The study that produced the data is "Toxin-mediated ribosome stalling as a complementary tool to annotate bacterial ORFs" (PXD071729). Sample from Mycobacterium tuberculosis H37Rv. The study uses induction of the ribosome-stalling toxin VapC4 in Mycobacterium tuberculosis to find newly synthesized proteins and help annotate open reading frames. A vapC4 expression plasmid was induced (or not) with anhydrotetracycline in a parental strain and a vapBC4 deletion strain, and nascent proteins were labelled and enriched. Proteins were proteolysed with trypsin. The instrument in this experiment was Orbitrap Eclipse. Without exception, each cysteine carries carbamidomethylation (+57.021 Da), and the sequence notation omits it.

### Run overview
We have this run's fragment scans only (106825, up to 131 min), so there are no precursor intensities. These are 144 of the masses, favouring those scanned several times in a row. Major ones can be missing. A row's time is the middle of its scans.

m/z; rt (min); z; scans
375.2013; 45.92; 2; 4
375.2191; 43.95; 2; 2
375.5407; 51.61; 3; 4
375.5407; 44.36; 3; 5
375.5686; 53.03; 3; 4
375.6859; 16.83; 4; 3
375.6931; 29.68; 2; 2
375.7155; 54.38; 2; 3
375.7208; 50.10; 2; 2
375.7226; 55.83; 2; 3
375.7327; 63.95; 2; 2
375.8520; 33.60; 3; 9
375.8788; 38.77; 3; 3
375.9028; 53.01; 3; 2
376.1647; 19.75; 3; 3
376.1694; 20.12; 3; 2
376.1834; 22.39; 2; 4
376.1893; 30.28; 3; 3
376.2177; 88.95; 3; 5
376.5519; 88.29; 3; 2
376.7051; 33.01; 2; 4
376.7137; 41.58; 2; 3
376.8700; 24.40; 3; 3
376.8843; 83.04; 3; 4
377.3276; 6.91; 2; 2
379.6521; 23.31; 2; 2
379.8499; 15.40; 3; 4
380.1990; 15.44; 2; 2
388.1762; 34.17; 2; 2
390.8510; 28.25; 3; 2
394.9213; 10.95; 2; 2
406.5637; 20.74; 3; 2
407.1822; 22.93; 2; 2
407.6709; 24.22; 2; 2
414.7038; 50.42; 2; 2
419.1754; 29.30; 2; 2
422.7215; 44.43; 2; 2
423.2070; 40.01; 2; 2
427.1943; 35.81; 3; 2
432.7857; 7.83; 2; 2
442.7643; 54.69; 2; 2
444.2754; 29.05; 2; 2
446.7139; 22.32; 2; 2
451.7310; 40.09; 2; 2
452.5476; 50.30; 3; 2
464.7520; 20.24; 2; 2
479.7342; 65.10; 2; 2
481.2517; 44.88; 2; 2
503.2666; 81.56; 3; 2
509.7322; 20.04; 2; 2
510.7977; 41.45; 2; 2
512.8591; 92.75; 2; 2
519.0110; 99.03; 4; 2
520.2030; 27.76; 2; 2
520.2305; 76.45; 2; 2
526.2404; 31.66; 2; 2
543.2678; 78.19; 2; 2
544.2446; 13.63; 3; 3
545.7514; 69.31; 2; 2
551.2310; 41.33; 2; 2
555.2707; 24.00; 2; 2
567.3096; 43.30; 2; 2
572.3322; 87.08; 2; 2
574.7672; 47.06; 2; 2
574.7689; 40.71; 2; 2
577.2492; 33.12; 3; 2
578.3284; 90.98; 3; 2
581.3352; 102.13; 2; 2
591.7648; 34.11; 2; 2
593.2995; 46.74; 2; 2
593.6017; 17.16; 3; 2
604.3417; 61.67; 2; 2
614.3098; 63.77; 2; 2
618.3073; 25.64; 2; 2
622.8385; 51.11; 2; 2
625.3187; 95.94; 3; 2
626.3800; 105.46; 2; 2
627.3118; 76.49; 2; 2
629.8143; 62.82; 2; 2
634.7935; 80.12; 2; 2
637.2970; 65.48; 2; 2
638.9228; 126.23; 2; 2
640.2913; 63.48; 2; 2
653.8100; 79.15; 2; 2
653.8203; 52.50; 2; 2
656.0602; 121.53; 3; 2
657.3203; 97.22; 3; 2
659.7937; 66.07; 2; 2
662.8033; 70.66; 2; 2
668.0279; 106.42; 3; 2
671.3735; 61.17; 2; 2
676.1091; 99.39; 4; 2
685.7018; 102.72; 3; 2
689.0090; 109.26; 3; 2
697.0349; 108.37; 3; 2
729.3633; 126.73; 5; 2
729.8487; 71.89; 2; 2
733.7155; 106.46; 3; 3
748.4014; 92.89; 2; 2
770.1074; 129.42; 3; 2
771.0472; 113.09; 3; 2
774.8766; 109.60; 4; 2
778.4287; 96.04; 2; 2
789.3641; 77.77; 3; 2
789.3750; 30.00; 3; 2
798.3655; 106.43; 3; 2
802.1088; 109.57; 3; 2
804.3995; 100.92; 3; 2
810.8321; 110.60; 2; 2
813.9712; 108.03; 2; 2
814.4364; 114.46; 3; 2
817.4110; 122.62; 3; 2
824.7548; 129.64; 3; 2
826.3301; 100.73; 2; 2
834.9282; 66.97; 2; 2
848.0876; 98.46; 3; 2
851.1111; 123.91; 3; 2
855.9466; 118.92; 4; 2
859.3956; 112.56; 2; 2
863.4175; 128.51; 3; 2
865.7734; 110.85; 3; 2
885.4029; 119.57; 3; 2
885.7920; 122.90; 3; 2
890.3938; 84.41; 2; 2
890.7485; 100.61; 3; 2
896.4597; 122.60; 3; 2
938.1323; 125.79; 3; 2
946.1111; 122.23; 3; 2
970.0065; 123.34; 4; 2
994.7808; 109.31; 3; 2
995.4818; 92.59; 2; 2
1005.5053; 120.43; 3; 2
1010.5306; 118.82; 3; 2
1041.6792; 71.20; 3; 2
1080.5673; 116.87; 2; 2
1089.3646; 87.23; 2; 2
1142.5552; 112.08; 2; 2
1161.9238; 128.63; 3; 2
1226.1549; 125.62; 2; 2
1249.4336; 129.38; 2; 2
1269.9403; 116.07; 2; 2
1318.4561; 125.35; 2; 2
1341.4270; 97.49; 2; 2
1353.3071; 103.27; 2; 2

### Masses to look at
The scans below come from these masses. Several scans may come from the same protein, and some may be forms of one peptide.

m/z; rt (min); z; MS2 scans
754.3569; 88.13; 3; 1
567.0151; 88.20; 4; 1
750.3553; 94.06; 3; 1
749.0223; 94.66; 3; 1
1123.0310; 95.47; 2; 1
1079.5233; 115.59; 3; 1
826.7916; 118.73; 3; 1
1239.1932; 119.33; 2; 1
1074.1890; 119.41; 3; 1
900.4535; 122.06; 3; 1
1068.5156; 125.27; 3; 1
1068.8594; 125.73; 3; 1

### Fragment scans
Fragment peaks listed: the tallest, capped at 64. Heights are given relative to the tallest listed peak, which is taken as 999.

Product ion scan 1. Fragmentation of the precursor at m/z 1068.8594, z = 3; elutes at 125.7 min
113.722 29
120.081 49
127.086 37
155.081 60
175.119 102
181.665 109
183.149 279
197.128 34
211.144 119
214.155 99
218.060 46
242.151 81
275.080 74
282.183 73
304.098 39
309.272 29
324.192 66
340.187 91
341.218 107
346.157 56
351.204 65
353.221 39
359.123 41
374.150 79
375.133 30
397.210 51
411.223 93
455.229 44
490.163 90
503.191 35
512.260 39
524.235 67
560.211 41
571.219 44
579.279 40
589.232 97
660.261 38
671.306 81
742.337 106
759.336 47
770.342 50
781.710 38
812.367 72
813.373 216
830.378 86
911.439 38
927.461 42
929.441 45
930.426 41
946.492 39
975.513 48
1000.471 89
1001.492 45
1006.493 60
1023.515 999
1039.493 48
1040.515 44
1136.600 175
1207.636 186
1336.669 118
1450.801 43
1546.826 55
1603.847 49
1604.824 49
Ions assigned: 175.119 (y1 +R); 524.235 (y4 +SMM); 671.306 (y5 +F); 742.337 (y6 +A); 813.373 (y7 +A); 1023.515 (y9 +PI); 512.260 (y9 2+); 1136.600 (y10 +L); 1207.636 (y11 +A); 1336.669 (y12 +E); 1546.826 (y14 +PI); 1603.847 (y15 +G); 242.151 (b2 +QI); 341.218 (b3 +V); 830.378 (b8); 929.441 (b9 +V); 1000.471 (b10 +A); 1006.493 (y9-NH3); 324.192 (b3-NH3); 455.229 (b4-NH3); 812.367 (b8-H2O); 911.439 (b9-H2O); 214.155 (a2); 127.086 (internal GP-CO); 155.081 (internal GP); 183.149 (internal PI-CO); 211.144 (internal PI); 218.060 (internal CG); 275.080 (internal CGG); 282.183 (internal ALP); 304.098 (internal MGD); 340.187 (internal PIE); 353.221 (internal PIAA); 359.123 (internal GDAD); 374.150 (internal VCGG); 375.133 (internal MGDA); 397.210 (internal EGPI); 411.223 (internal PIEA); 120.081 (F immonium)
Best hit: QIVMGDADVAVCGGVEGPIEALPIAAFSMMR
Estimated confidence: high

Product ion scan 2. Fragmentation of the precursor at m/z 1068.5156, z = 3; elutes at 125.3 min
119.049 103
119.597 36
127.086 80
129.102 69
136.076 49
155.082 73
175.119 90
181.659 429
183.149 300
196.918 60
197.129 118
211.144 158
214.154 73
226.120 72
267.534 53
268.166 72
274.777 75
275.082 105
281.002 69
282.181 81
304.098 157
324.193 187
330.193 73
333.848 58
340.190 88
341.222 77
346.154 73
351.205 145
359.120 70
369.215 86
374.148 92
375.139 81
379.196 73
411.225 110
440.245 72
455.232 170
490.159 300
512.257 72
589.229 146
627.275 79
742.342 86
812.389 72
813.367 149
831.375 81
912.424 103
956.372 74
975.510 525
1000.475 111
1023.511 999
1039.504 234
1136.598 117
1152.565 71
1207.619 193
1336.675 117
Relative to scan 1, the neutral mass is about 1.03 Da lighter. The peaks in common include scan 1's y1, y6, y7, y9, y9 2+, y10, y11 and y12.
Ions assigned: 175.119 (y1 +R); 742.342 (y6); 813.367 (y7 +A); 1023.511 (y9 +PI); 512.257 (y9 2+); 1136.598 (y10 +L); 1207.619 (y11 +A); 1336.675 (y12 +E); 324.193 (b3 +[-17.0265]-QIV); 197.129 (a2); 268.166 (internal GPI); 275.082 (internal CGG); 282.181 (internal ALP); 359.120 (internal GDAD); 374.148 (internal VCGG); 411.225 (internal PIEA)
Best hit: [-17.0265]-QIVM[+15.9949]GDADVAVCGGVEGPIEALPIAAFSMMR
Estimated confidence: fairly high

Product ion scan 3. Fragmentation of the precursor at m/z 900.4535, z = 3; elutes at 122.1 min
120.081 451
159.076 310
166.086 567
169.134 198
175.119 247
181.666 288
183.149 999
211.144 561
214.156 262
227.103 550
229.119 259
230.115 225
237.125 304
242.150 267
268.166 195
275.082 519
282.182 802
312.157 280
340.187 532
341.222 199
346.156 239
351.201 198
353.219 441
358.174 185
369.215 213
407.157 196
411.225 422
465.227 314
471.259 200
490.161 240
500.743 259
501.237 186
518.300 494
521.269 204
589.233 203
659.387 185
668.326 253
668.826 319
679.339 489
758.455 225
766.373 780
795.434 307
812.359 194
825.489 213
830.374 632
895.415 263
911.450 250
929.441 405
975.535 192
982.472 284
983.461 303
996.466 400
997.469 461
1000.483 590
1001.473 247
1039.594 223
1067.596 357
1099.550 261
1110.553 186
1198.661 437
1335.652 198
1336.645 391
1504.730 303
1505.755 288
Compared with scan 1, the neutral mass is about 505.22 Da lighter. The peaks in common include that scan's b2, b3, b8, b9 and b10. Shifted by that mass: scan 1's y5 to 166.086 (y1 here), y6 to 237.125 (y2 here), y9 to 518.300 (y5 here).
Ions assigned: 166.086 (y1 +F); 237.125 (y2 +A); 518.300 (y5 +PIA); 242.150 (b2 +QI); 341.222 (b3 +V); 830.374 (b8); 929.441 (b9 +V); 1000.483 (b10 +A); 1099.550 (b11 +V); 812.359 (b8-H2O); 982.472 (b10-H2O); 983.461 (b10-NH3); 214.156 (a2); 268.166 (internal GPI); 275.082 (internal CGG); 282.182 (internal ALP); 340.187 (internal PIE); 353.219 (internal PIAA); 411.225 (internal PIEA); 120.081 (F immonium)
Best hit: QIVMGDADVAVCGGVEGPIEALPIAAF
Estimated confidence: fairly high

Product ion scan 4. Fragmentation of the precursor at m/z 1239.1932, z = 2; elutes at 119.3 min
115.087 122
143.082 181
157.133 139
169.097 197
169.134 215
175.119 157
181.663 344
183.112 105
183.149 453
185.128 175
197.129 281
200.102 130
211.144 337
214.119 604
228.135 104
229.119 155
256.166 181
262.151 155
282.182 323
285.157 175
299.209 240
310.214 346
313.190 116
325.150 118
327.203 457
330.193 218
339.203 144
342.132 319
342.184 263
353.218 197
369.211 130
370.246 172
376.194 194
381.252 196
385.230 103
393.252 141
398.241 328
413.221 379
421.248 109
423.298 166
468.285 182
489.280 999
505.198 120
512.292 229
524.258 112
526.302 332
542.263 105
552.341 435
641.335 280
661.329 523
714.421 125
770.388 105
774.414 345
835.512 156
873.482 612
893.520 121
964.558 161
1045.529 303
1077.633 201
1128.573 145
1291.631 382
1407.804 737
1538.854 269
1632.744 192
Ions assigned: 175.119 (y1 +R); 714.421 (y7); 1407.804 (y15); 1538.854 (y16 +M); 468.285 (b5); 169.097 (b2-H2O); 256.166 (a3)
Best hit: VSPLAVQMIMPNGAAAVIGLQLGAR
Estimated confidence: low
Probable co-eluting peptide: AAALAQPVILEPIMAVEVTTPEDYM[+15.9949]GDVIGDLNSR (3+, m/z 1238.96): 143.082 (b2); 214.119 (b3); 262.151 (y2); 327.203 (b4); 376.194 (y3); 398.241 (b5); 489.280 (y4); 661.329 (y6); 774.414 (y7); 873.482 (y8); 1045.529 (y10); 1077.633 (b11)

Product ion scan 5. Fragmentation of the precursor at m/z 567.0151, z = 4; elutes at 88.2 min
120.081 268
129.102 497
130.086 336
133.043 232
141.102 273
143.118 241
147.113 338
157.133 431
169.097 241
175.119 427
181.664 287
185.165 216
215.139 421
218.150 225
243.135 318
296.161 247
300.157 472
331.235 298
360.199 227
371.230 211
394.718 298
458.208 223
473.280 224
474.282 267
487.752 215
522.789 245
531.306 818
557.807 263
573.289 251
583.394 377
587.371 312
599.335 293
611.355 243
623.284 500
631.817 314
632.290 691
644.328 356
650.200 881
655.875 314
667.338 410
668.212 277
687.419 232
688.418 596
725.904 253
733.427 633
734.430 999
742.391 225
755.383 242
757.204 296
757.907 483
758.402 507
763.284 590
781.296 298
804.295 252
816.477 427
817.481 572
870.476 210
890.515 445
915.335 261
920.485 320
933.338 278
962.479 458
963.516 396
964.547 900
Ions assigned: 175.119 (y1 +R); 573.289 (y4 +HAW[+3.9949]); 644.328 (y5 +A); 458.208 (b5-H2O); 133.043 (C(cam) immonium)
Best hit: AGVM[+15.9949]TPVSACSSGSEAIAHAW[+3.9949]R
Estimated confidence: low

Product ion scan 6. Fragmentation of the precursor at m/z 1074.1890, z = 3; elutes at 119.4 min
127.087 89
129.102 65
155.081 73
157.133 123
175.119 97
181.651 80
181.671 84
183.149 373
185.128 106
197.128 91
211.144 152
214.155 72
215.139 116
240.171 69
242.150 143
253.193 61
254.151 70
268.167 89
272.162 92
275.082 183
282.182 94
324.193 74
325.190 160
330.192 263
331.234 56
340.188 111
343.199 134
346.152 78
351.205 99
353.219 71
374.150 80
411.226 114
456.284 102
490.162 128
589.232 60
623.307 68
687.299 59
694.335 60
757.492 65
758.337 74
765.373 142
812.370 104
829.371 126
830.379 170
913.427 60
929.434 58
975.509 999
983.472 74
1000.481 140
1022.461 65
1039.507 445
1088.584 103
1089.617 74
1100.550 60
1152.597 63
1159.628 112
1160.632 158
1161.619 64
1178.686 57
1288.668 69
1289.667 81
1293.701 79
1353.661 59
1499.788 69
Ions assigned: 175.119 (y1 +R); 687.299 (y5); 758.337 (y6 +A); 829.371 (y7 +A); 1039.507 (y9 +PI); 1152.597 (y10 +L); 242.150 (b2 +QI); 830.379 (b8); 929.434 (b9 +V); 1000.481 (b10 +A); 694.335 (y6-CH4SO); 765.373 (y7-CH4SO); 975.509 (y9-CH4SO); 1159.628 (y11-CH4SO); 1288.668 (y12-CH4SO); 324.193 (b3-NH3); 812.370 (b8-H2O); 214.155 (a2); 268.167 (internal GPI); 275.082 (internal CGG); 282.182 (internal ALP); 340.188 (internal PIE); 353.219 (internal PIAA); 374.150 (internal VCGG); 411.226 (internal PIEA); 1160.632 (y11-CH4SO 13C); 1289.667 (y12-CH4SO 13C)
Best hit: QIVMGDADVAVCGGVEGPIEALPIAAFSM[+15.9949]MR
Estimated confidence: low
Alternative assignments: QIVMGDADVAVCGGVEGPIEALPIAAFSMM[+15.9949]R (low)
The site of the modification is ambiguous.

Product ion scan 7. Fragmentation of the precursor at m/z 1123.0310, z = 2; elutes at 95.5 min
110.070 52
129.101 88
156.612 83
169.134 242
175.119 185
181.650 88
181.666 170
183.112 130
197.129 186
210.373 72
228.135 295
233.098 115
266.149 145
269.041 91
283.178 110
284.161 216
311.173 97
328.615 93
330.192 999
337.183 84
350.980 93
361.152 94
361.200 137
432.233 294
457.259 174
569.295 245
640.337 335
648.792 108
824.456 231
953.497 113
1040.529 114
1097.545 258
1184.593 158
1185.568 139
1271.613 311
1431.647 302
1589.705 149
Ions assigned: 175.119 (y1 +R); 361.200 (y2 +W); 432.233 (y3 +A); 569.295 (y4 +H); 640.337 (y5 +A); 824.456 (y7 +AI); 953.497 (y8 +E); 1040.529 (y9 +S); 1097.545 (y10 +G); 1184.593 (y11 +S); 1271.613 (y12 +S); 1431.647 (y13 +C); 1589.705 (y15 +SA); 228.135 (b3 +AGV); 169.134 (internal PV-CO); 197.129 (internal PV); 233.098 (internal MT); 266.149 (internal PVS-H2O); 284.161 (internal PVS); 110.070 (H immonium)
Best hit: AGVMTPVSACSSGSEAIAHAWR
Estimated confidence: high

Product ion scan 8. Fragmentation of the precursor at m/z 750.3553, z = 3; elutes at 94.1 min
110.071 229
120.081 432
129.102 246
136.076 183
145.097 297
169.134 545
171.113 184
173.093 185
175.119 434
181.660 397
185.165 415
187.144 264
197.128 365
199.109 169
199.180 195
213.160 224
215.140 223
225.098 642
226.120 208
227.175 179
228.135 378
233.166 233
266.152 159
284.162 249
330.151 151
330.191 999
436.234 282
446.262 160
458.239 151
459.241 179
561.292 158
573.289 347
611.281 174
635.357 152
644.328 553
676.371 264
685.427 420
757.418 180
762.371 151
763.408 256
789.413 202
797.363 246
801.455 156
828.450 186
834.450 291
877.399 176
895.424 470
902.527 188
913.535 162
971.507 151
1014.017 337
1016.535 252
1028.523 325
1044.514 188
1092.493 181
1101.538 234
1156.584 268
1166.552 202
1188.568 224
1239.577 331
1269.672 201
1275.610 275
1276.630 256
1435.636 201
Compared with scan 7, this peptide measures about 4.00 Da heavier. Shared peaks include that scan's b3 and y1. Shifted by that mass: that scan's y3 to 436.234, y4 to 573.289, y5 to 644.328, y7 to 828.450, y9 to 1044.514.
Ions assigned: 175.119 (y1 +R); 436.234 (y3 +AW[+3.9949]); 573.289 (y4 +H); 644.328 (y5 +A); 757.418 (y6 +I); 828.450 (y7 +A); 1044.514 (y9 +SE); 1101.538 (y10 +G); 1188.568 (y11 +S); 1275.610 (y12 +S); 1435.636 (y13 +C); 797.363 (y15 2+ +SA); 895.424 (y17 2+ +PV); 228.135 (b3 +AGV); 266.152 (internal PVS-H2O); 284.162 (internal PVS); 330.151 (internal MTP); 110.071 (H immonium)
Best hit: AGVMTPVSACSSGSEAIAHAW[+3.9949]R
Estimated confidence: fairly high

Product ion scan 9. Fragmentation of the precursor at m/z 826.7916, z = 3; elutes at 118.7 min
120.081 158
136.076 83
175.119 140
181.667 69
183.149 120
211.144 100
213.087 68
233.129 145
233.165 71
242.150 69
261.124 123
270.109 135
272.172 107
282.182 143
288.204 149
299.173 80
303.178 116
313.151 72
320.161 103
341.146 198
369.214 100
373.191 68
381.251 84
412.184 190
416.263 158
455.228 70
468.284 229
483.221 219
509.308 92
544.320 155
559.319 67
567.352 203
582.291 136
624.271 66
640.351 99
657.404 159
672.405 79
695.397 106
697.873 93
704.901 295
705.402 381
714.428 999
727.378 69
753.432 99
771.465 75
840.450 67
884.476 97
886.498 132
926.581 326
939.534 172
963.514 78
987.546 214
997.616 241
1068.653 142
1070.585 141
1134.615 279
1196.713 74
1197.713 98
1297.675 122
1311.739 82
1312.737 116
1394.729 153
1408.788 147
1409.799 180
Ions assigned: 175.119 (y1 +R); 303.178 (y3 +GA); 416.263 (y4 +L); 544.320 (y5 +Q); 657.404 (y6 +L); 714.428 (y7 +G); 926.581 (y9 +VI); 997.616 (y10 +A); 1068.653 (y11 +A); 1196.713 (y13 +GA); 1311.739 (y14 +N[+0.9840]); 1408.788 (y15 +P); 704.901 (y15 2+); 468.284 (b5); 567.352 (b6 +V); 939.534 (b9 +QMI); 1070.585 (b10 +M); 183.149 (internal PL-CO); 211.144 (internal PL); 213.087 (internal PN[+0.9840]); 242.150 (internal LQ); 270.109 (internal PN[+0.9840]G); 282.182 (internal PLA); 299.173 (internal AVQ); 341.146 (internal PN[+0.9840]GA); 369.214 (internal SPLA); 373.191 (internal QMI); 381.251 (internal PLAV); 412.184 (internal PN[+0.9840]GAA); 483.221 (internal PN[+0.9840]GAAA); 509.308 (internal PLAVQ); 640.351 (internal PLAVQM); 705.402 (y15 2+ 13C); 1197.713 (y13 13C); 1312.737 (y14 13C); 1409.799 (y15 13C)
Best hit: VSPLAVQMIMPN[+0.9840]GAAAVIGLQLGAR
Estimated confidence: high

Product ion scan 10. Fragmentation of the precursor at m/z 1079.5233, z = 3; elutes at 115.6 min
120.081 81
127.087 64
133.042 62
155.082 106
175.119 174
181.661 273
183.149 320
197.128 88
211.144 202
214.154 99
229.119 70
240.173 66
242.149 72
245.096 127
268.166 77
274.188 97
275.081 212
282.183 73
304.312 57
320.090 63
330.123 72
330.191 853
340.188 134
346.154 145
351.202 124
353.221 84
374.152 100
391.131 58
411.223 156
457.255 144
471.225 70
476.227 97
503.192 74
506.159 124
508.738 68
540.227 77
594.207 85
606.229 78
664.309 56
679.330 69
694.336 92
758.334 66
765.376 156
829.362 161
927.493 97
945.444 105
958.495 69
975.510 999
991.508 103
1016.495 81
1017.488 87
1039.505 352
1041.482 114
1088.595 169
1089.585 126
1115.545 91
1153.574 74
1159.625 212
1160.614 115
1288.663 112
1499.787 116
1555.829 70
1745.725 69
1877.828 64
Ions assigned: 175.119 (y1 +R); 540.227 (y4 +SM[+15.9949]M); 758.334 (y6 +AF); 829.362 (y7 +A); 1039.505 (y9 +PI); 242.149 (b2 +QI); 945.444 (b9); 1115.545 (b11 +AV); 476.227 (y4-CH4SO); 694.336 (y6-CH4SO); 765.376 (y7-CH4SO); 975.510 (y9-CH4SO); 1088.595 (y10-CH4SO); 1159.625 (y11-CH4SO); 1288.663 (y12-CH4SO); 1555.829 (y15-CH4SO); 471.225 (b4-NH3); 214.154 (a2); 120.081 (F immonium); 133.042 (C(cam) immonium)
Best hit: QIVM[+15.9949]GDADVAVCGGVEGPIEALPIAAFSM[+15.9949]MR
Estimated confidence: low
Alternative assignments: QIVM[+15.9949]GDADVAVCGGVEGPIEALPIAAFSMM[+15.9949]R (low)
The site of the modification is ambiguous.

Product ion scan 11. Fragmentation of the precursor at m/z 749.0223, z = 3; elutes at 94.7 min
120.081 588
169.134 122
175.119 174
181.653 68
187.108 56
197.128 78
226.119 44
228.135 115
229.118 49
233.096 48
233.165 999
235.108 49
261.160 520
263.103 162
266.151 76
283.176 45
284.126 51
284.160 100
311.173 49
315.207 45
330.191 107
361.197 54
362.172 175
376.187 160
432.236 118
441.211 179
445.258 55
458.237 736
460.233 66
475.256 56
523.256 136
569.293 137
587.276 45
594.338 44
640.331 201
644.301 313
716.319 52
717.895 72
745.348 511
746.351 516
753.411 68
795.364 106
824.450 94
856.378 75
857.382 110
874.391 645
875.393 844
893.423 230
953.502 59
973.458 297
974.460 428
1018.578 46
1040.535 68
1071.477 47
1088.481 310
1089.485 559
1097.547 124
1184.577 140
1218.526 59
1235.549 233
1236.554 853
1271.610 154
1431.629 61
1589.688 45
The same neutral mass as scan 7, in a different charge state. Recurring here: scan 7's y7, y8, y9, y10, y11, y12, y13 and y15.
Ions assigned: 175.119 (y1 +R); 361.197 (y2 +W); 432.236 (y3 +A); 569.293 (y4 +H); 640.331 (y5 +A); 753.411 (y6 +I); 824.450 (y7 +A); 953.502 (y8 +E); 1040.535 (y9 +S); 1097.547 (y10 +G); 1184.577 (y11 +S); 1271.610 (y12 +S); 1431.629 (y13 +C); 716.319 (y13 2+); 1589.688 (y15 +SA); 795.364 (y15 2+); 893.423 (y17 2+ +PV); 228.135 (b3 +AGV); 974.460 (b10)
Best hit: AGVMTPVSACSSGSEAIAHAWR
Estimated confidence: high
Probable co-eluting peptide: FLFDVETGEPGER (2+, m/z 748.36): 261.160 (b2); 458.237 (y4); 523.256 (b4); 587.276 (y5); 644.301 (y6); 745.348 (y7); 874.391 (y8); 973.458 (y9); 1088.481 (y10); 1235.549 (y11)

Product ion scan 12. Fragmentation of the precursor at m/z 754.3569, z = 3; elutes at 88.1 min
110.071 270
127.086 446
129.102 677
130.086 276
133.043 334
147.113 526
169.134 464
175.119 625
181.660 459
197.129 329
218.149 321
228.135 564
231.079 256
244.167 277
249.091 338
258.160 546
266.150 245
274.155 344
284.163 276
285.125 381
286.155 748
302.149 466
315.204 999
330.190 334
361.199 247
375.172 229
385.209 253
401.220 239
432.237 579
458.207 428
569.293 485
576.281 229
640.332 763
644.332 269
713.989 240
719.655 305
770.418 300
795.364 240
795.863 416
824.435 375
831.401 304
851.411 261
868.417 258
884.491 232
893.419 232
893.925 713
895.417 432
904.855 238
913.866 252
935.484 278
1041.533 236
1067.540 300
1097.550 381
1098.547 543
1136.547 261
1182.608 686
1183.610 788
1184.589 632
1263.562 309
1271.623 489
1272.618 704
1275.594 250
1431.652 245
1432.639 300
Relative to scan 7, the neutral mass is about 16.00 Da heavier. Recurring here: scan 7's y2, y3, y4, y5, y10, y11, y12 and y13.
Ions assigned: 175.119 (y1 +R); 361.199 (y2 +W); 432.237 (y3 +A); 569.293 (y4 +H); 640.332 (y5 +A); 1097.550 (y10); 1184.589 (y11 +S); 1271.623 (y12 +S); 1431.652 (y13 +C); 795.364 (y15 2+ +SA); 893.419 (y17 2+ +PV); 228.135 (b3 +AGV); 375.172 (b4 +M[+15.9949]); 935.484 (y8-H2O); 458.207 (b5-H2O); 266.150 (internal PVS-H2O); 284.163 (internal PVS); 385.209 (internal TPVS); 110.071 (H immonium); 133.043 (C(cam) immonium); 795.863 (y15 2+ 13C); 1272.618 (y12 13C)
Best hit: AGVM[+15.9949]TPVSACSSGSEAIAHAWR
Estimated confidence: high

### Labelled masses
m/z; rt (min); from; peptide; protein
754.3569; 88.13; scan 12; AGVM[+15.9949]TPVSACSSGSEAIAHAWR; kasA
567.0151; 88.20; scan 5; AGVM[+15.9949]TPVSACSSGSEAIAHAW[+3.9949]R (only a guess); kasA, if the peptide is right
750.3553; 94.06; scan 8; AGVMTPVSACSSGSEAIAHAW[+3.9949]R; kasA
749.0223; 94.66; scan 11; AGVMTPVSACSSGSEAIAHAWR; kasA
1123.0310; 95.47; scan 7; AGVMTPVSACSSGSEAIAHAWR; kasA
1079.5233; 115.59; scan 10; QIVM[+15.9949]GDADVAVCGGVEGPIEALPIAAFSM[+15.9949]MR (site uncertain); kasA
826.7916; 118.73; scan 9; VSPLAVQMIMPN[+0.9840]GAAAVIGLQLGAR; kasA
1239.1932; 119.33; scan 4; VSPLAVQMIMPNGAAAVIGLQLGAR (uncertain); kasA, if the peptide is right
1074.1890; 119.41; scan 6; QIVMGDADVAVCGGVEGPIEALPIAAFSM[+15.9949]MR (site uncertain); kasA
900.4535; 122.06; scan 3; QIVMGDADVAVCGGVEGPIEALPIAAF; kasA
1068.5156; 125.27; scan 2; [-17.0265]-QIVM[+15.9949]GDADVAVCGGVEGPIEALPIAAFSMMR; kasA
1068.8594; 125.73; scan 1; QIVMGDADVAVCGGVEGPIEALPIAAFSMMR; kasA

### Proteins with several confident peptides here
- Scans 1, 2, 3, 6, 7, 8, 9, 10, 11 and 12: 4 peptides of 3-oxoacyl-[acyl-carrier-protein] synthase 1 (kasA, P9WQD9). These scans cover residues 137-214 of its 416 residues. Scans 4 and 5 may belong here too.